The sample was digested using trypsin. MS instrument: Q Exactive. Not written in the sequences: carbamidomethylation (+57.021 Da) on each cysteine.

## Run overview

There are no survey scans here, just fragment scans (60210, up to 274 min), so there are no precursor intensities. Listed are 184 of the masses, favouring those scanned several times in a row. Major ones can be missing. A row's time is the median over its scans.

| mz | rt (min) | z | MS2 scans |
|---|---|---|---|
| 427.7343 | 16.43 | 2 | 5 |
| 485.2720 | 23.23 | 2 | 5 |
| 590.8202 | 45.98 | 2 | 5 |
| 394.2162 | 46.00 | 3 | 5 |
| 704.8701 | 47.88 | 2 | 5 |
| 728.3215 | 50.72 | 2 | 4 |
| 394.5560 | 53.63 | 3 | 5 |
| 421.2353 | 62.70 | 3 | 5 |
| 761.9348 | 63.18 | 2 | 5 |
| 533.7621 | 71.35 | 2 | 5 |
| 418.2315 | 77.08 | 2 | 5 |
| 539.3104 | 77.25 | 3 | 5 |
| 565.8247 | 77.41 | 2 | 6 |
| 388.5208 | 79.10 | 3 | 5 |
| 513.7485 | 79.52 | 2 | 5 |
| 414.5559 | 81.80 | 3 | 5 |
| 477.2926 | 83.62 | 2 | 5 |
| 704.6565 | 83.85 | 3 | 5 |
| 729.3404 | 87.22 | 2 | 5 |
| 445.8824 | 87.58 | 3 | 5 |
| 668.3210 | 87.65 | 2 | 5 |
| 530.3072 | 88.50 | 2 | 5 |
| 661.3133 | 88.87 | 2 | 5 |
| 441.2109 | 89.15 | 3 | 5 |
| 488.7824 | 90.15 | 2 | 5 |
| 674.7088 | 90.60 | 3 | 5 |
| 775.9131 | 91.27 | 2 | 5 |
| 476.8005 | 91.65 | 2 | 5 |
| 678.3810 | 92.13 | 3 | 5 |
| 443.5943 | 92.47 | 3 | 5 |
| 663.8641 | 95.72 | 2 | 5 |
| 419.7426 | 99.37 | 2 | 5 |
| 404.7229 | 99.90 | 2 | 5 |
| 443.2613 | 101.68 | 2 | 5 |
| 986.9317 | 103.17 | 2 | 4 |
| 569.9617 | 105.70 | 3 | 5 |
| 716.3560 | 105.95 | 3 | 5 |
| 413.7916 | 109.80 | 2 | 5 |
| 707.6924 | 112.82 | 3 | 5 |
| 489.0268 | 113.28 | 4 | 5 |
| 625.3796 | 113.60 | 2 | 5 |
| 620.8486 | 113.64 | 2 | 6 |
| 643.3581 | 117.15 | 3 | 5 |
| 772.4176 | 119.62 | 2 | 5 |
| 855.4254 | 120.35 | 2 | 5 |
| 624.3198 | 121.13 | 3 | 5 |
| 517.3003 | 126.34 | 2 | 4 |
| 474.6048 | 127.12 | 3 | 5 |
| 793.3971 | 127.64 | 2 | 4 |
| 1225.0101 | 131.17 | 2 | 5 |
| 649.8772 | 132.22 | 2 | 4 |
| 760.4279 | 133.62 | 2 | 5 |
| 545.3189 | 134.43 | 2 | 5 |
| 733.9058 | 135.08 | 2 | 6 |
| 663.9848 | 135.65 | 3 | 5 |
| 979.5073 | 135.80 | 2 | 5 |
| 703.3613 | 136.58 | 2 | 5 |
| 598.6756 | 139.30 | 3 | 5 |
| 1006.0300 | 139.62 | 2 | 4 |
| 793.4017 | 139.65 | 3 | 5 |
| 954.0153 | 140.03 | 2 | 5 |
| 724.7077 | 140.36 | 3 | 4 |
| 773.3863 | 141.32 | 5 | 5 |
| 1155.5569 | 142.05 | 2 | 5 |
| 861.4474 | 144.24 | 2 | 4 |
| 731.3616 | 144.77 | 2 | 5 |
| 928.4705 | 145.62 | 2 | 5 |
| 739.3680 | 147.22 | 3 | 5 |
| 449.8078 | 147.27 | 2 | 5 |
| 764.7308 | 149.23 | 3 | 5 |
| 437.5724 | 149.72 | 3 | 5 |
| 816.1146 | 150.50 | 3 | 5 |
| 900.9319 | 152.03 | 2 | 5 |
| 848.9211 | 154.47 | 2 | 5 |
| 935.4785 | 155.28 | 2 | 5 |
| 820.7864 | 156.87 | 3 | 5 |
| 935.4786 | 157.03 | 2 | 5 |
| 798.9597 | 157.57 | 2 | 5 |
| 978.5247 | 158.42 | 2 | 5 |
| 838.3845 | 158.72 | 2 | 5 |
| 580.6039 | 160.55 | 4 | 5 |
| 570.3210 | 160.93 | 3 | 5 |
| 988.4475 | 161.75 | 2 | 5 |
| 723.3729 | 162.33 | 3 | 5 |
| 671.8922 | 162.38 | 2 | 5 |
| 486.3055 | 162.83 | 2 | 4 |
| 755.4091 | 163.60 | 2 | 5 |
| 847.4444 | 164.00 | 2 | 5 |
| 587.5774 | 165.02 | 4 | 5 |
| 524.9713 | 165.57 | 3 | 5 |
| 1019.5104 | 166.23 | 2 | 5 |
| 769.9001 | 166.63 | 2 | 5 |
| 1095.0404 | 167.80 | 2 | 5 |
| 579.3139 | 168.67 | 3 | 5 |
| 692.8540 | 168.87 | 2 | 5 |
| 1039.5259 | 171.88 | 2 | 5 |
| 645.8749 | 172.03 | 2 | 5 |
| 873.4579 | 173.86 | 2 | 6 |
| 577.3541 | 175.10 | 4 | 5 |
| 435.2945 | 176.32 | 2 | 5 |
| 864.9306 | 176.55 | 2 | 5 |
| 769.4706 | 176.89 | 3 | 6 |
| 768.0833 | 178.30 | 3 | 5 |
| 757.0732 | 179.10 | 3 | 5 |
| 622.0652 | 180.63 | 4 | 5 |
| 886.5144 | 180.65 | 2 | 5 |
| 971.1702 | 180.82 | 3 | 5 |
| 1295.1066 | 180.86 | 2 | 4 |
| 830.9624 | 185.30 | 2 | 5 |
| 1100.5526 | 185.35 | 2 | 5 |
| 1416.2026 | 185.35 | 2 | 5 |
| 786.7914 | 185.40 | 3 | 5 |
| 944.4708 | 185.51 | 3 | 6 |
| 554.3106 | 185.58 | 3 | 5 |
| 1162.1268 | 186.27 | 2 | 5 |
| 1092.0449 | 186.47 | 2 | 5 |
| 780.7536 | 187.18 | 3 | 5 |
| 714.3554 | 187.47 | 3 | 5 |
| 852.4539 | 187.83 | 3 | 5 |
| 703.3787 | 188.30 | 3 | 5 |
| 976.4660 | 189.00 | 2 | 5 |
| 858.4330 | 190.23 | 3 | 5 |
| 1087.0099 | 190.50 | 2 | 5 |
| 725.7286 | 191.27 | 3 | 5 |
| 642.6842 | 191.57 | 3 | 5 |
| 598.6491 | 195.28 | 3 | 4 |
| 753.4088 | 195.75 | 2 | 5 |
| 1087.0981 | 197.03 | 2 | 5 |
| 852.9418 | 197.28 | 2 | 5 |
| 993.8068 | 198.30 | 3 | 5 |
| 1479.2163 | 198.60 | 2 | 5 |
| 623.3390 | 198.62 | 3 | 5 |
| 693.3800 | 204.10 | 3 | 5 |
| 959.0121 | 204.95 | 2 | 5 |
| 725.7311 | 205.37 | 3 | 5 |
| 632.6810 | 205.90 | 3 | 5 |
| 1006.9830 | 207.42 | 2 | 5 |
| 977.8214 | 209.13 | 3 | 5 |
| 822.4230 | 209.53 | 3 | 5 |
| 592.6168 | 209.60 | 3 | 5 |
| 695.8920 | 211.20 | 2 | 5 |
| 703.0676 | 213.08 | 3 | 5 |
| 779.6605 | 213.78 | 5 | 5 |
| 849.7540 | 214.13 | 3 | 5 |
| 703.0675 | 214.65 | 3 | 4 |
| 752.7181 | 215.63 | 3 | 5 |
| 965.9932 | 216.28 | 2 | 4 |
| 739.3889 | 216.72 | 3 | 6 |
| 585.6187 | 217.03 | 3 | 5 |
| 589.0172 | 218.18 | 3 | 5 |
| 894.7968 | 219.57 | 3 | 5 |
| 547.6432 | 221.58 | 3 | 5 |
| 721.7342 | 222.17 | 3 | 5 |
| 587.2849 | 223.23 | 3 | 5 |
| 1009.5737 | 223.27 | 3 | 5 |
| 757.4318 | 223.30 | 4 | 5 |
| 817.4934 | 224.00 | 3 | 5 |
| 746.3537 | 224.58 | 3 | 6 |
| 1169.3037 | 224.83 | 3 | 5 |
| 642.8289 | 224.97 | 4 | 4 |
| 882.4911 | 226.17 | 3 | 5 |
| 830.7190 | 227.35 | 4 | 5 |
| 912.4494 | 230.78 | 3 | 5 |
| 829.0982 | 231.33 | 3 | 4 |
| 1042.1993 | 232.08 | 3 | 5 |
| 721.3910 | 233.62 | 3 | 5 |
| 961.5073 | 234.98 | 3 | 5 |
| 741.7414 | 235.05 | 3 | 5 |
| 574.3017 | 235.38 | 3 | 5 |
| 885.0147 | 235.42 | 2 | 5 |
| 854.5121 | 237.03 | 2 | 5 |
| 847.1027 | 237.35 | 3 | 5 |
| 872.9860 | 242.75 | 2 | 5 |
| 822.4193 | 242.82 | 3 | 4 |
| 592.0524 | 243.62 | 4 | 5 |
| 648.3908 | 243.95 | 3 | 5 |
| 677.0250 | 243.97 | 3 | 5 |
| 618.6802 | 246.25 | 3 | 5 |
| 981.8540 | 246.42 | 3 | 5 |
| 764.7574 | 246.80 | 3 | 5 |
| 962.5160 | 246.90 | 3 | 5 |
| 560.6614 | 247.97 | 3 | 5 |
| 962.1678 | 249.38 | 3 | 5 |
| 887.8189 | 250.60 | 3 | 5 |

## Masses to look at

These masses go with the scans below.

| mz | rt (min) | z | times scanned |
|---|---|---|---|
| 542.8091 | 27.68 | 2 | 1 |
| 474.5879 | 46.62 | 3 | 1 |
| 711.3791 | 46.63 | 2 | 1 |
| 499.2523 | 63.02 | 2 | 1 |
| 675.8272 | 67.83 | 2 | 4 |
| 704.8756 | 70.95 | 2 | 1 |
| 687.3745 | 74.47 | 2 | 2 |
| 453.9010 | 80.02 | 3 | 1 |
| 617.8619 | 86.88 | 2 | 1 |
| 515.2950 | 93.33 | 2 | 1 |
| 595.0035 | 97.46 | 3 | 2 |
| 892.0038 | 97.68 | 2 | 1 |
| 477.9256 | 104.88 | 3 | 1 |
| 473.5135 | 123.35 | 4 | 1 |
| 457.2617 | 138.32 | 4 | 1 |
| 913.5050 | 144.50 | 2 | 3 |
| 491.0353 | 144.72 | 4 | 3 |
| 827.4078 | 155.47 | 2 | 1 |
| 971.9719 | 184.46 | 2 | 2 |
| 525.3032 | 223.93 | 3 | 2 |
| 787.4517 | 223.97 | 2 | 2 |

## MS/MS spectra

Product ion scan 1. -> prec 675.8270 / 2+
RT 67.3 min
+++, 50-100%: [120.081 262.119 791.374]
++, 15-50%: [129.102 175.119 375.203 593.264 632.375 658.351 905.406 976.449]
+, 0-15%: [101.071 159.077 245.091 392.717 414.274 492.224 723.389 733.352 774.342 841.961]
Candidates:
* FNIANPTTGCQK | 0.99
What each peak is: y(4)+ = 492.224, y(5)+ = 593.264, y(7)+ = 791.374, y(8)+ = 905.406, y(9)+ = 976.449, b(2)+ = 262.119, b(3)+ = 375.203, y(1)-H2O+ = 129.102, y(7)-NH3+ = 774.342, b(2)-NH3+ = 245.091, internal-TG = 159.077, imm Q = 101.071, imm F = 120.081

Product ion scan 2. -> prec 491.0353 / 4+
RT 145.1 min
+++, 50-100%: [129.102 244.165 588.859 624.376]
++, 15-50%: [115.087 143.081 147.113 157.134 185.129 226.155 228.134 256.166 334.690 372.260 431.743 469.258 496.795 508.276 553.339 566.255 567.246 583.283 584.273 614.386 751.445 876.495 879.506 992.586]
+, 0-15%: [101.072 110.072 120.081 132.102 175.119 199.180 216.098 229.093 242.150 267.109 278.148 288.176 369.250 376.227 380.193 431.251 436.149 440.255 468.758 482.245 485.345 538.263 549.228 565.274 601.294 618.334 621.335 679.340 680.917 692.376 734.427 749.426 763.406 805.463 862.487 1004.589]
Candidates: no peptide assigned

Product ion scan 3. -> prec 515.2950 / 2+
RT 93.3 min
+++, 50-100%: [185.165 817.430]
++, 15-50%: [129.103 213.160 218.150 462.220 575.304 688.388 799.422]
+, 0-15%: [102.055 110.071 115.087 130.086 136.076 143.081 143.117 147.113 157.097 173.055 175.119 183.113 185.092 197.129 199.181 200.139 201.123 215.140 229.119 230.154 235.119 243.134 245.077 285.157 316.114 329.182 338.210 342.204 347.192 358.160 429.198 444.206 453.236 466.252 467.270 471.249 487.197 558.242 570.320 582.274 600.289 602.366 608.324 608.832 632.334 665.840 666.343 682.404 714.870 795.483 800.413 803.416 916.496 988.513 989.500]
Candidates: no confident match

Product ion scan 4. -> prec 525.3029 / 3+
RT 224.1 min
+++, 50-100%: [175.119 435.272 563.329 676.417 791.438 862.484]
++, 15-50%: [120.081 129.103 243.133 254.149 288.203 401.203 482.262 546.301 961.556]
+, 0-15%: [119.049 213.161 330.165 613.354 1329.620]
Candidates:
* ASLEVLVADLQFLR | 0.99
What each peak is: y(1)+ = 175.119, y(2)+ = 288.203, y(3)+ = 435.272, y(4)+ = 563.329, y(5)+ = 676.417, y(6)+ = 791.438, y(7)+ = 862.484, y(8)+ = 961.556, b(4)+ = 401.203, b(6)+ = 613.354, y(4)-NH3+ = 546.301, b(3)-H2O+ = 254.149, b(5)-H2O+ = 482.262, internal-VL = 213.161, internal-LE = 243.133, internal-SLE = 330.165, imm F = 120.081

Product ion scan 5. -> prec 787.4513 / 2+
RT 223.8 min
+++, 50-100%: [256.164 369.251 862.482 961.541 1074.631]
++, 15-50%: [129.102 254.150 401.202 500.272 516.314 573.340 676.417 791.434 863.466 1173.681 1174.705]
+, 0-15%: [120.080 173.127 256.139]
The same neutral mass as scan 4, at another charge and at about the same time. The peaks in common include that scan's b(4)+, y(5)+, y(6)+, y(7)+ and y(8)+.
Candidates:
* ASLEVLVADLQFLR | 0.90
What each peak is: y(5)+ = 676.417, y(6)+ = 791.434, y(7)+ = 862.482, y(8)+ = 961.541, y(9)+ = 1074.631, y(10)+ = 1173.681, b(4)+ = 401.202, b(5)+ = 500.272, b(3)-H2O+ = 254.150, imm F = 120.080

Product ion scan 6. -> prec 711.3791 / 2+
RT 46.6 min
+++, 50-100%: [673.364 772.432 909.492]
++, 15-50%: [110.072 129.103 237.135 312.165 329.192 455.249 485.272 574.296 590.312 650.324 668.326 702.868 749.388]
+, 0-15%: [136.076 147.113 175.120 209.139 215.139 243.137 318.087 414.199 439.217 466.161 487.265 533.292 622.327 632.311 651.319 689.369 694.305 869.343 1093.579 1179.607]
Candidates:
* LENGVHVVSGTPGR | 0.99
What each peak is: y(1)+ = 175.120, y(3)+ = 329.192, y(5)+ = 487.265, y(6)+ = 574.296, y(7)+ = 673.364, y(8)+ = 772.432, y(9)+ = 909.492, y(9)++ = 455.249, y(11)++ = 533.292, y(12)+ = 1179.607, y(12)++ = 590.312, b(2)+ = 243.137, b(4)+ = 414.199, b(6)+ = 650.324, b(7)+ = 749.388, b(11)+ = 1093.579, y(3)-NH3+ = 312.165, b(6)-H2O+ = 632.311, a(2)+ = 215.139, p-NH3++ = 702.868, internal-VH-CO = 209.139, internal-VH = 237.135, imm H = 110.072

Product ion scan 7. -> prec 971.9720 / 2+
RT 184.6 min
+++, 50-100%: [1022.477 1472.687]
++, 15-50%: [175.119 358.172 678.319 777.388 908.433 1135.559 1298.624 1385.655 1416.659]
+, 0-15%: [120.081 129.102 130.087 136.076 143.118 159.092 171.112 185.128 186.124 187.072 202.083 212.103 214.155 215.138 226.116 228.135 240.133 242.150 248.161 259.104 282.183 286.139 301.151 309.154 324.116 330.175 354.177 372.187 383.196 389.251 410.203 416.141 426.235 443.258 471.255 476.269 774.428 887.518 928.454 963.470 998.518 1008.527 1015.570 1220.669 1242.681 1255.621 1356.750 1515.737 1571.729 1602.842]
Candidates:
* IGSNVSSYINMVCETLR | 0.99
What each peak is: y(1)+ = 175.119, y(3)+ = 389.251, y(5)+ = 678.319, y(6)+ = 777.388, y(7)+ = 908.433, y(8)+ = 1022.477, y(9)+ = 1135.559, y(10)+ = 1298.624, y(11)+ = 1385.655, y(12)+ = 1472.687, b(2)+ = 171.112, b(4)+ = 372.187, b(5)+ = 471.255, b(3)-H2O+ = 240.133, b(4)-H2O+ = 354.177, a(2)+ = 143.118, a(5)+ = 443.258, internal-SN = 202.083, internal-TL = 215.138, internal-IN = 228.135, internal-GSN = 259.104, internal-SNV = 301.151, internal-GSNV = 358.172, imm Y = 136.076

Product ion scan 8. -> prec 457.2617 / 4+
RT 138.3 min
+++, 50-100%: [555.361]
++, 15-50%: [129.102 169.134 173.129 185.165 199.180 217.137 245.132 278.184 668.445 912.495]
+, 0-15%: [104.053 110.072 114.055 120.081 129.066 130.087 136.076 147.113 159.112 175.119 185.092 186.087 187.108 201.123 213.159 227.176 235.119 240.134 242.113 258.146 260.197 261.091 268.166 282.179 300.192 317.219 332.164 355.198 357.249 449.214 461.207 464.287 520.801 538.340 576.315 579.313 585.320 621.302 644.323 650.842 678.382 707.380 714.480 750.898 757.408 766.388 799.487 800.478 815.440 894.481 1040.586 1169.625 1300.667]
Candidates:
* ILVSLMEKPHVDFGLK | 0.99
What each peak is: y(1)+ = 147.113, y(2)+ = 260.197, y(3)+ = 317.219, y(3)++ = 159.112, y(4)+ = 464.287, y(5)+ = 579.313, y(6)+ = 678.382, y(7)+ = 815.440, y(8)+ = 912.495, y(9)+ = 1040.586, y(9)++ = 520.801, y(10)+ = 1169.625, y(10)++ = 585.320, y(11)+ = 1300.667, y(11)++ = 650.842, y(12)++ = 707.380, y(13)++ = 750.898, b(2)+ = 227.176, y(1)-H2O+ = 129.102, y(1)-NH3+ = 130.087, y(3)-NH3+ = 300.192, y(8)-H2O+ = 894.481, y(10)-H2O++ = 576.315, a(2)+ = 199.180, internal-SLM = 332.164, internal-EKP = 355.198, internal-PHVD = 449.214, internal-SLME = 461.207, imm M = 104.053, imm H = 110.072, imm F = 120.081

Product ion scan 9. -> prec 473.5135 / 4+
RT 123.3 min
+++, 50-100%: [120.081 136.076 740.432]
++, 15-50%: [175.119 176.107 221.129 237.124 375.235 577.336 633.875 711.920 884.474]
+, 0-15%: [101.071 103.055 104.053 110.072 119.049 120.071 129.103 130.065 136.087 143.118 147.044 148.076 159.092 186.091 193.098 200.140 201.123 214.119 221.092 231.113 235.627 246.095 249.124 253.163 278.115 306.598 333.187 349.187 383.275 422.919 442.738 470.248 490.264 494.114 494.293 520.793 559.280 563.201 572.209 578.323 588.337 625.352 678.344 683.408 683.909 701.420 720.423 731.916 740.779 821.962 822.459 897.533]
Candidates:
* FTYGGVILRPGFIHGTR | 0.99
What each peak is: y(1)+ = 175.119, y(3)+ = 333.187, y(4)+ = 470.248, y(4)++ = 235.627, y(8)+ = 884.474, y(8)++ = 442.738, y(9)++ = 520.793, y(10)++ = 577.336, y(11)++ = 633.875, y(11)+++ = 422.919, y(12)++ = 683.408, y(13)++ = 711.920, y(14)++ = 740.432, y(15)++ = 821.962, b(2)+ = 249.124, y(14)-NH3++ = 731.916, b(2)-H2O+ = 231.113, a(2)+ = 221.129, internal-YG-CO = 193.098, internal-GGV = 214.119, internal-YG = 221.092, internal-YGG = 278.115, internal-ILR = 383.275, imm H = 110.072, imm F = 120.081, imm Y = 136.076, y(12)++ M+1 = 683.909, y(15)++ M+1 = 822.459

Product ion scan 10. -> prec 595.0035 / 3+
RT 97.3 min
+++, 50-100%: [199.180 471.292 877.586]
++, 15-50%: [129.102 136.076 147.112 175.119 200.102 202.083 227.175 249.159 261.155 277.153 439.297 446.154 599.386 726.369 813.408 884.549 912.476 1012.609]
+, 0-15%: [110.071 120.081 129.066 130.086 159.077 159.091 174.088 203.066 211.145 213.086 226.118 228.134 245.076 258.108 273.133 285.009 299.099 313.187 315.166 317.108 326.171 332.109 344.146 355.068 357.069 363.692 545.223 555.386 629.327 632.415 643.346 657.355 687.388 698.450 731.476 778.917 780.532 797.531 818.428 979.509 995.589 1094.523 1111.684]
Candidates:
* IINSDEVQSVVKPLNK | 0.50
* LINSDEVQSVVKPINK | 0.50
Mass alone cannot separate the I and L versions.
What each peak is, taking the likeliest candidate: y(1)+ = 147.112, y(2)+ = 261.155, y(4)+ = 471.292, y(5)+ = 599.386, y(6)+ = 698.450, y(7)+ = 797.531, y(8)+ = 884.549, y(9)+ = 1012.609, y(10)+ = 1111.684, y(14)++ = 778.917, b(2)+ = 227.175, y(1)-H2O+ = 129.102, y(1)-NH3+ = 130.086, y(9)-NH3+ = 995.589, a(2)+ = 199.180, internal-NSD-H2O = 299.099, internal-INS = 315.166, internal-NSD = 317.108, internal-SDE = 332.109, internal-DEV = 344.146, internal-NSDE = 446.154

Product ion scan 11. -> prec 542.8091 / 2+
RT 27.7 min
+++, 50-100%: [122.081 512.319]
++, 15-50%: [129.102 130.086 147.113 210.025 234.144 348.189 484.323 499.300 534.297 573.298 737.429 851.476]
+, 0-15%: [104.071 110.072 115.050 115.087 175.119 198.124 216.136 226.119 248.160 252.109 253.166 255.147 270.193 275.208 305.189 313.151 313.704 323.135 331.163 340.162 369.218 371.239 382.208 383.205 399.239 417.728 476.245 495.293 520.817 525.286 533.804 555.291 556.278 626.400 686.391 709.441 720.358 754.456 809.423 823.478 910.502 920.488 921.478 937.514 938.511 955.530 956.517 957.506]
Candidates:
* IRELPQNSK | 0.99
What each peak is: y(1)+ = 147.113, y(2)+ = 234.144, y(3)+ = 348.189, y(4)+ = 476.245, y(5)+ = 573.298, y(6)+ = 686.391, b(2)+ = 270.193, b(3)+ = 399.239, b(4)+ = 512.319, b(5)++ = 305.189, b(6)+ = 737.429, b(6)++ = 369.218, b(7)+ = 851.476, b(8)+ = 938.511, y(1)-H2O+ = 129.102, y(1)-NH3+ = 130.086, y(2)-H2O+ = 216.136, y(3)-NH3+ = 331.163, y(5)-H2O+ = 555.291, y(5)-NH3+ = 556.278, b(2)-NH3+ = 253.166, b(3)-NH3+ = 382.208, b(4)-NH3+ = 495.293, b(7)-NH3++ = 417.728, b(8)-H2O+ = 920.488, b(8)-NH3+ = 921.478, a(3)+ = 371.239, a(4)+ = 484.323, a(7)+ = 823.478, p-H2O++ = 533.804, p-NH3++ = 534.297, internal-PQ-CO = 198.124, internal-PQ = 226.119, internal-PQN = 340.162

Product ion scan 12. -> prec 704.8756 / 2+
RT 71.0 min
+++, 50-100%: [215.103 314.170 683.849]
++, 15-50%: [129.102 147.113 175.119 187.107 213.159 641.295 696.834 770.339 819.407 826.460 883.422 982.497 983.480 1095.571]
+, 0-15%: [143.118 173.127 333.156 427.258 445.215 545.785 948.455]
Candidates:
* DVVIVLEHNNEK | 0.99
What each peak is: y(1)+ = 147.113, y(5)+ = 641.295, y(6)+ = 770.339, y(7)+ = 883.422, y(8)+ = 982.497, y(9)+ = 1095.571, b(2)+ = 215.103, b(3)+ = 314.170, b(4)+ = 427.258, y(1)-H2O+ = 129.102, a(2)+ = 187.107, internal-VI = 213.159

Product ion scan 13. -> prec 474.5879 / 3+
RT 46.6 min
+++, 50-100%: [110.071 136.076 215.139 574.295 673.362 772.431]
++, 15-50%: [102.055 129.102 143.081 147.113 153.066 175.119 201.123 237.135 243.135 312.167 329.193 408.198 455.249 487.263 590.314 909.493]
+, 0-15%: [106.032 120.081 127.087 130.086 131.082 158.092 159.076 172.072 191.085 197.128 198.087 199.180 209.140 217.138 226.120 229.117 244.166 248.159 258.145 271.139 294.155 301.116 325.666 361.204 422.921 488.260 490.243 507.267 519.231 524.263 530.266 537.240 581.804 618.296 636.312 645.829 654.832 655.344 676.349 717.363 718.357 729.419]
The same neutral mass as scan 6, at another charge and at about the same time. The peaks in common include scan 6's y(3)+, y(5)+, y(6)+, y(7)+, y(8)+, y(9)+, y(9)++ and y(12)++.
Candidates:
* LENGVHVVSGTPGR | 0.99
What each peak is: y(1)+ = 175.119, y(3)+ = 329.193, y(5)+ = 487.263, y(6)+ = 574.295, y(7)+ = 673.362, y(8)+ = 772.431, y(9)+ = 909.493, y(9)++ = 455.249, y(12)++ = 590.314, y(13)++ = 654.832, b(2)+ = 243.135, b(6)++ = 325.666, y(1)-NH3+ = 158.092, y(3)-NH3+ = 312.167, y(12)-NH3++ = 581.804, y(13)-H2O++ = 645.829, a(2)+ = 215.139, internal-GT-CO = 131.082, internal-GT = 159.076, internal-NG = 172.072, internal-VH-CO = 209.140, internal-VH = 237.135, internal-NGV = 271.139, internal-GVH = 294.155, internal-ENG = 301.116, internal-NGVH = 408.198, imm E = 102.055, imm H = 110.071

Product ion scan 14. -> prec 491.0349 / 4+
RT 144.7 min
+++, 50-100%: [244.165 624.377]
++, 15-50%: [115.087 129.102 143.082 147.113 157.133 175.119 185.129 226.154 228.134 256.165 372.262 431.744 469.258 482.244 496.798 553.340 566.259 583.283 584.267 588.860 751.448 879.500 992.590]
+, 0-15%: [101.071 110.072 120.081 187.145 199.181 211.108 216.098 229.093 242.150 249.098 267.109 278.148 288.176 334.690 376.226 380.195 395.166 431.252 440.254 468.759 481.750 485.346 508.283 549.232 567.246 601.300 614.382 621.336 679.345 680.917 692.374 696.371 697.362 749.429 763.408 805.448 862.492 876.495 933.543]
Candidates: no peptide assigned

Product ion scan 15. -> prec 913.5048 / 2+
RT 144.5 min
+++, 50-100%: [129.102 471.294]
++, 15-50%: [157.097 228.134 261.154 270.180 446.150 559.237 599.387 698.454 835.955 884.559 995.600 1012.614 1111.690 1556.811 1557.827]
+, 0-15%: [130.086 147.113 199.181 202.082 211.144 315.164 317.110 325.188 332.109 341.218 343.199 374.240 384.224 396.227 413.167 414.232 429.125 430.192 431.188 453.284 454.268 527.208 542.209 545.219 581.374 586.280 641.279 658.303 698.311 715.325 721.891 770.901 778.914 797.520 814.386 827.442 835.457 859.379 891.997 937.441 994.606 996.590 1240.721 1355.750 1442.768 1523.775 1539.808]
Candidates:
* [Carbamyl]-IINSDEVQSVVKPLNK | 0.45
* [Carbamyl]-LINSDEVQSVVKPINK | 0.45
Mass alone cannot separate the I and L versions.
What each peak is, taking the likeliest candidate: y(1)+ = 147.113, y(2)+ = 261.154, y(3)+ = 374.240, y(4)+ = 471.294, y(5)+ = 599.387, y(6)+ = 698.454, y(7)+ = 797.520, y(8)+ = 884.559, y(9)+ = 1012.614, y(10)+ = 1111.690, y(11)+ = 1240.721, y(12)+ = 1355.750, y(13)+ = 1442.768, y(13)++ = 721.891, y(14)+ = 1556.811, y(14)++ = 778.914, y(15)++ = 835.457, b(1)+ = 157.097, b(2)+ = 270.180, b(3)+ = 384.224, b(5)+ = 586.280, b(6)+ = 715.325, b(7)+ = 814.386, y(1)-NH3+ = 130.086, y(4)-H2O+ = 453.284, y(4)-NH3+ = 454.268, y(9)-H2O+ = 994.606, y(9)-NH3+ = 995.600, y(14)-NH3+ = 1539.808, a(1)+ = 129.102, internal-NS = 202.082, internal-PL = 211.144, internal-IN = 228.134, internal-INS = 315.164, internal-NSD = 317.110, internal-PLN = 325.188, internal-SDE = 332.109, internal-VQSV = 414.232, internal-INSD = 430.192, internal-NSDE = 446.150, y(15)++ M+1 = 835.955, y(14)+ M+1 = 1557.827

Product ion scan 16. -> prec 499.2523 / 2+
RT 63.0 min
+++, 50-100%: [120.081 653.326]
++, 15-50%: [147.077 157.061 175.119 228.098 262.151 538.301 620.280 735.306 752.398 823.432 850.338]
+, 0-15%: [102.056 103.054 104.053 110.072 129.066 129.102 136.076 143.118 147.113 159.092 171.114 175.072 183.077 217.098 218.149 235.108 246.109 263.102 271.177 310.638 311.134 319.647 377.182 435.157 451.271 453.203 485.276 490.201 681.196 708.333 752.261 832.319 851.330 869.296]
Candidates:
* SSAVDSYLR | 0.99
What each peak is: y(1)+ = 175.119, y(3)+ = 451.271, y(4)+ = 538.301, y(5)+ = 653.326, y(6)+ = 752.398, y(7)+ = 823.432, b(2)+ = 175.072, b(3)+ = 246.109, y(2)-NH3+ = 271.177, b(2)-H2O+ = 157.061, b(3)-H2O+ = 228.098, a(2)+ = 147.077, internal-AV-CO = 143.118, internal-AV = 171.114, imm Y = 136.076

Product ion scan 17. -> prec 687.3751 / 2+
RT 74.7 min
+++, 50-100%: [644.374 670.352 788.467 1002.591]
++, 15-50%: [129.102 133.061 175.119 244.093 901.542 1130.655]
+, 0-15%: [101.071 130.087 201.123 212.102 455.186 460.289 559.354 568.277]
Candidates:
* DQQTITQVTIAR | 0.99
What each peak is: y(1)+ = 175.119, y(4)+ = 460.289, y(5)+ = 559.354, y(7)+ = 788.467, y(8)+ = 901.542, y(9)+ = 1002.591, y(10)+ = 1130.655, b(2)+ = 244.093, b(4)-H2O+ = 455.186, b(5)-H2O+ = 568.277, internal-VT = 201.123, imm Q = 101.071

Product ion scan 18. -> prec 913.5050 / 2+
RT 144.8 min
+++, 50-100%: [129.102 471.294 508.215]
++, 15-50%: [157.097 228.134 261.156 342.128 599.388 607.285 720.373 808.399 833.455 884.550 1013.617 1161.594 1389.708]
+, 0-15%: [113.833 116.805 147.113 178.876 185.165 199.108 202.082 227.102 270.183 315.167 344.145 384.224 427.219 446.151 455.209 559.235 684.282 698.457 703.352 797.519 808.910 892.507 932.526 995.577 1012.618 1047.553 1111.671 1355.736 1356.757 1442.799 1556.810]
Candidates:
* [Carbamyl]-IINSDEVQSVVKPLNK | 0.45
* [Carbamyl]-LINSDEVQSVVKPINK | 0.45
Mass alone cannot separate the I and L versions.
What each peak is, taking the likeliest candidate: y(1)+ = 147.113, y(2)+ = 261.156, y(4)+ = 471.294, y(5)+ = 599.388, y(6)+ = 698.457, y(7)+ = 797.519, y(8)+ = 884.550, y(9)+ = 1012.618, y(10)+ = 1111.671, y(13)+ = 1442.799, y(14)+ = 1556.810, b(1)+ = 157.097, b(2)+ = 270.183, b(3)+ = 384.224, b(12)+ = 1355.736, y(9)-NH3+ = 995.577, a(1)+ = 129.102, internal-NS = 202.082, internal-IN = 228.134, internal-INS = 315.167, internal-DEV = 344.145, internal-NSDE = 446.151

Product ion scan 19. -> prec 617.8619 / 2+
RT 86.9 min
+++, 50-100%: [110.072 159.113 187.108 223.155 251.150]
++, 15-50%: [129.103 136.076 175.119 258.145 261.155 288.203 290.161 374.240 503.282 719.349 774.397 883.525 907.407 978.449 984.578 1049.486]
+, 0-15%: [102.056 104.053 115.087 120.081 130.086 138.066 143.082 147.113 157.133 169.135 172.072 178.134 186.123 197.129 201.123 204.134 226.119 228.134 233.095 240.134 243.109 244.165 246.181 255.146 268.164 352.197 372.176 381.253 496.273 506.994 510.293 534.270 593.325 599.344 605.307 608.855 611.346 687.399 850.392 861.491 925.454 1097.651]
Candidates:
* HLTPVALELGGK | 0.99
What each peak is: y(1)+ = 147.113, y(2)+ = 204.134, y(3)+ = 261.155, y(4)+ = 374.240, y(5)+ = 503.282, y(7)+ = 687.399, y(9)+ = 883.525, y(10)+ = 984.578, y(11)+ = 1097.651, b(2)+ = 251.150, b(3)+ = 352.197, y(1)-H2O+ = 129.103, y(1)-NH3+ = 130.086, y(2)-H2O+ = 186.123, y(2)-NH3+ = 187.108, y(6)-NH3+ = 599.344, a(2)+ = 223.155, p-H2O++ = 608.855, internal-PV-CO = 169.135, internal-PV = 197.129, internal-LGG = 228.134, internal-PVA = 268.164, internal-PVALE = 510.293, imm E = 102.056, imm H = 110.072

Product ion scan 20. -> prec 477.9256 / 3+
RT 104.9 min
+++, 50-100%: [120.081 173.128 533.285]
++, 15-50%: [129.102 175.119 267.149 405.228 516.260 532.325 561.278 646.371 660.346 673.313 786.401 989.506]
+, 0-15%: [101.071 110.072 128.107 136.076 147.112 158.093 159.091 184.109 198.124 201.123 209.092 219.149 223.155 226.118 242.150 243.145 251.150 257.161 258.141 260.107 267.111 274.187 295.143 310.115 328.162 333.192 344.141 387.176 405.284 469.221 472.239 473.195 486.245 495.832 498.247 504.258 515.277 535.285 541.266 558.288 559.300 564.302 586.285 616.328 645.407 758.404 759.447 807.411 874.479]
Candidates:
* TVNKDDLLQMVR | 0.99
What each peak is: y(1)+ = 175.119, y(2)+ = 274.187, y(3)+ = 405.228, y(4)+ = 533.285, y(4)++ = 267.149, y(5)+ = 646.371, y(6)+ = 759.447, y(7)+ = 874.479, y(8)+ = 989.506, y(9)++ = 559.300, y(10)++ = 616.328, b(2)+ = 201.123, b(5)+ = 558.288, b(6)+ = 673.313, b(7)+ = 786.401, y(1)-NH3+ = 158.093, y(2)-NH3+ = 257.161, y(4)-H2O+ = 515.277, y(4)-NH3+ = 516.260, y(8)-H2O++ = 486.245, b(5)-NH3+ = 541.266, a(2)+ = 173.128, a(7)+ = 758.404, internal-LQ = 242.150, internal-NK = 243.145, internal-QM = 260.107, internal-KDDL = 472.239, internal-NKDD = 473.195, imm Q = 101.071

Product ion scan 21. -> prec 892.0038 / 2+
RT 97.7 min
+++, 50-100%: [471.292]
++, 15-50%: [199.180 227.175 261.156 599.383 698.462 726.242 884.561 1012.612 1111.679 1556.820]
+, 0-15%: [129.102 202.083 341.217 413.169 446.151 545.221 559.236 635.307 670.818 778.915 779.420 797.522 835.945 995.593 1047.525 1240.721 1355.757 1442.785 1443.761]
Candidates:
* IINSDEVQSVVKPLNK | 0.50
* LINSDEVQSVVKPINK | 0.50
Mass alone cannot separate the I and L versions.
What each peak is, taking the likeliest candidate: y(2)+ = 261.156, y(4)+ = 471.292, y(5)+ = 599.383, y(6)+ = 698.462, y(7)+ = 797.522, y(8)+ = 884.561, y(9)+ = 1012.612, y(10)+ = 1111.679, y(11)+ = 1240.721, y(12)+ = 1355.757, y(13)+ = 1442.785, y(14)+ = 1556.820, y(14)++ = 778.915, b(2)+ = 227.175, b(3)+ = 341.217, y(1)-H2O+ = 129.102, y(9)-NH3+ = 995.593, a(2)+ = 199.180, internal-NS = 202.083, internal-NSDE = 446.151, y(14)++ M+1 = 779.420

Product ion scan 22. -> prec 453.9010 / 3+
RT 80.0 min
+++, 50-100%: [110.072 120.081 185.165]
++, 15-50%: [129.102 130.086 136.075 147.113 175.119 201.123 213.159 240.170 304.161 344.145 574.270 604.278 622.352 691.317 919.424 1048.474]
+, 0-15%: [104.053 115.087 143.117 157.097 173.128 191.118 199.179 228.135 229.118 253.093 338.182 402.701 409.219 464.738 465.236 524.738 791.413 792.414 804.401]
Candidates:
* VLVEDISHEYR | 0.99
What each peak is: y(1)+ = 175.119, y(2)+ = 338.182, y(4)+ = 604.278, y(5)+ = 691.317, y(6)+ = 804.401, y(6)++ = 402.701, y(7)+ = 919.424, y(8)+ = 1048.474, y(8)++ = 524.738, y(9)++ = 574.270, b(2)+ = 213.159, a(2)+ = 185.165, internal-IS-CO = 173.128, internal-IS = 201.123, internal-VE = 229.118, internal-VED = 344.145, imm H = 110.072, imm Y = 136.075

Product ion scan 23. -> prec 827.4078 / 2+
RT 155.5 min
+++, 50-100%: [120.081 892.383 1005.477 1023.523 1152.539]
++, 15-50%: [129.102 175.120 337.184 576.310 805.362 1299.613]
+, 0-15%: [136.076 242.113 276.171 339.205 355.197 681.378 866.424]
Candidates:
* SGPLFFISGVEANCR | 0.99
What each peak is: y(1)+ = 175.120, y(7)+ = 805.362, y(8)+ = 892.383, y(9)+ = 1005.477, y(10)+ = 1152.539, y(11)+ = 1299.613, b(3)+ = 242.113, b(4)+ = 355.197, b(4)-H2O+ = 337.184, imm F = 120.081

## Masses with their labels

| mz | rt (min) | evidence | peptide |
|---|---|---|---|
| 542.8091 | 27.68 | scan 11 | IRELPQNSK |
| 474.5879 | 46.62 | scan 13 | LENGVHVVSGTPGR |
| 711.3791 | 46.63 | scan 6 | LENGVHVVSGTPGR |
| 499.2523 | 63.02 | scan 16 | SSAVDSYLR |
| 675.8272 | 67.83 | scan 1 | FNIANPTTGCQK |
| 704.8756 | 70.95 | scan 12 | DVVIVLEHNNEK |
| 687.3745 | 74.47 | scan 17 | DQQTITQVTIAR |
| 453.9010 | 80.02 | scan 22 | VLVEDISHEYR |
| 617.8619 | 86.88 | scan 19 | HLTPVALELGGK |
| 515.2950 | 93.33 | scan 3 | unknown |
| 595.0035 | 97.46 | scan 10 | IINSDEVQSVVKPLNK (I or L uncertain) |
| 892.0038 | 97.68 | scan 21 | IINSDEVQSVVKPLNK (I or L uncertain) |
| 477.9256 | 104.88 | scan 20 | TVNKDDLLQMVR |
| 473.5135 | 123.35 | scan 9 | FTYGGVILRPGFIHGTR |
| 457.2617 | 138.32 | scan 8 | ILVSLMEKPHVDFGLK |
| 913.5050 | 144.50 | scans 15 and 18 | [Carbamyl]-IINSDEVQSVVKPLNK (I or L uncertain) |
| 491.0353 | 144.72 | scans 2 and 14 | unknown |
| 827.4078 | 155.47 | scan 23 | SGPLFFISGVEANCR |
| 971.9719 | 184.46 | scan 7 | IGSNVSSYINMVCETLR |
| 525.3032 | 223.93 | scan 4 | ASLEVLVADLQFLR |
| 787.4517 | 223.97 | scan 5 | ASLEVLVADLQFLR |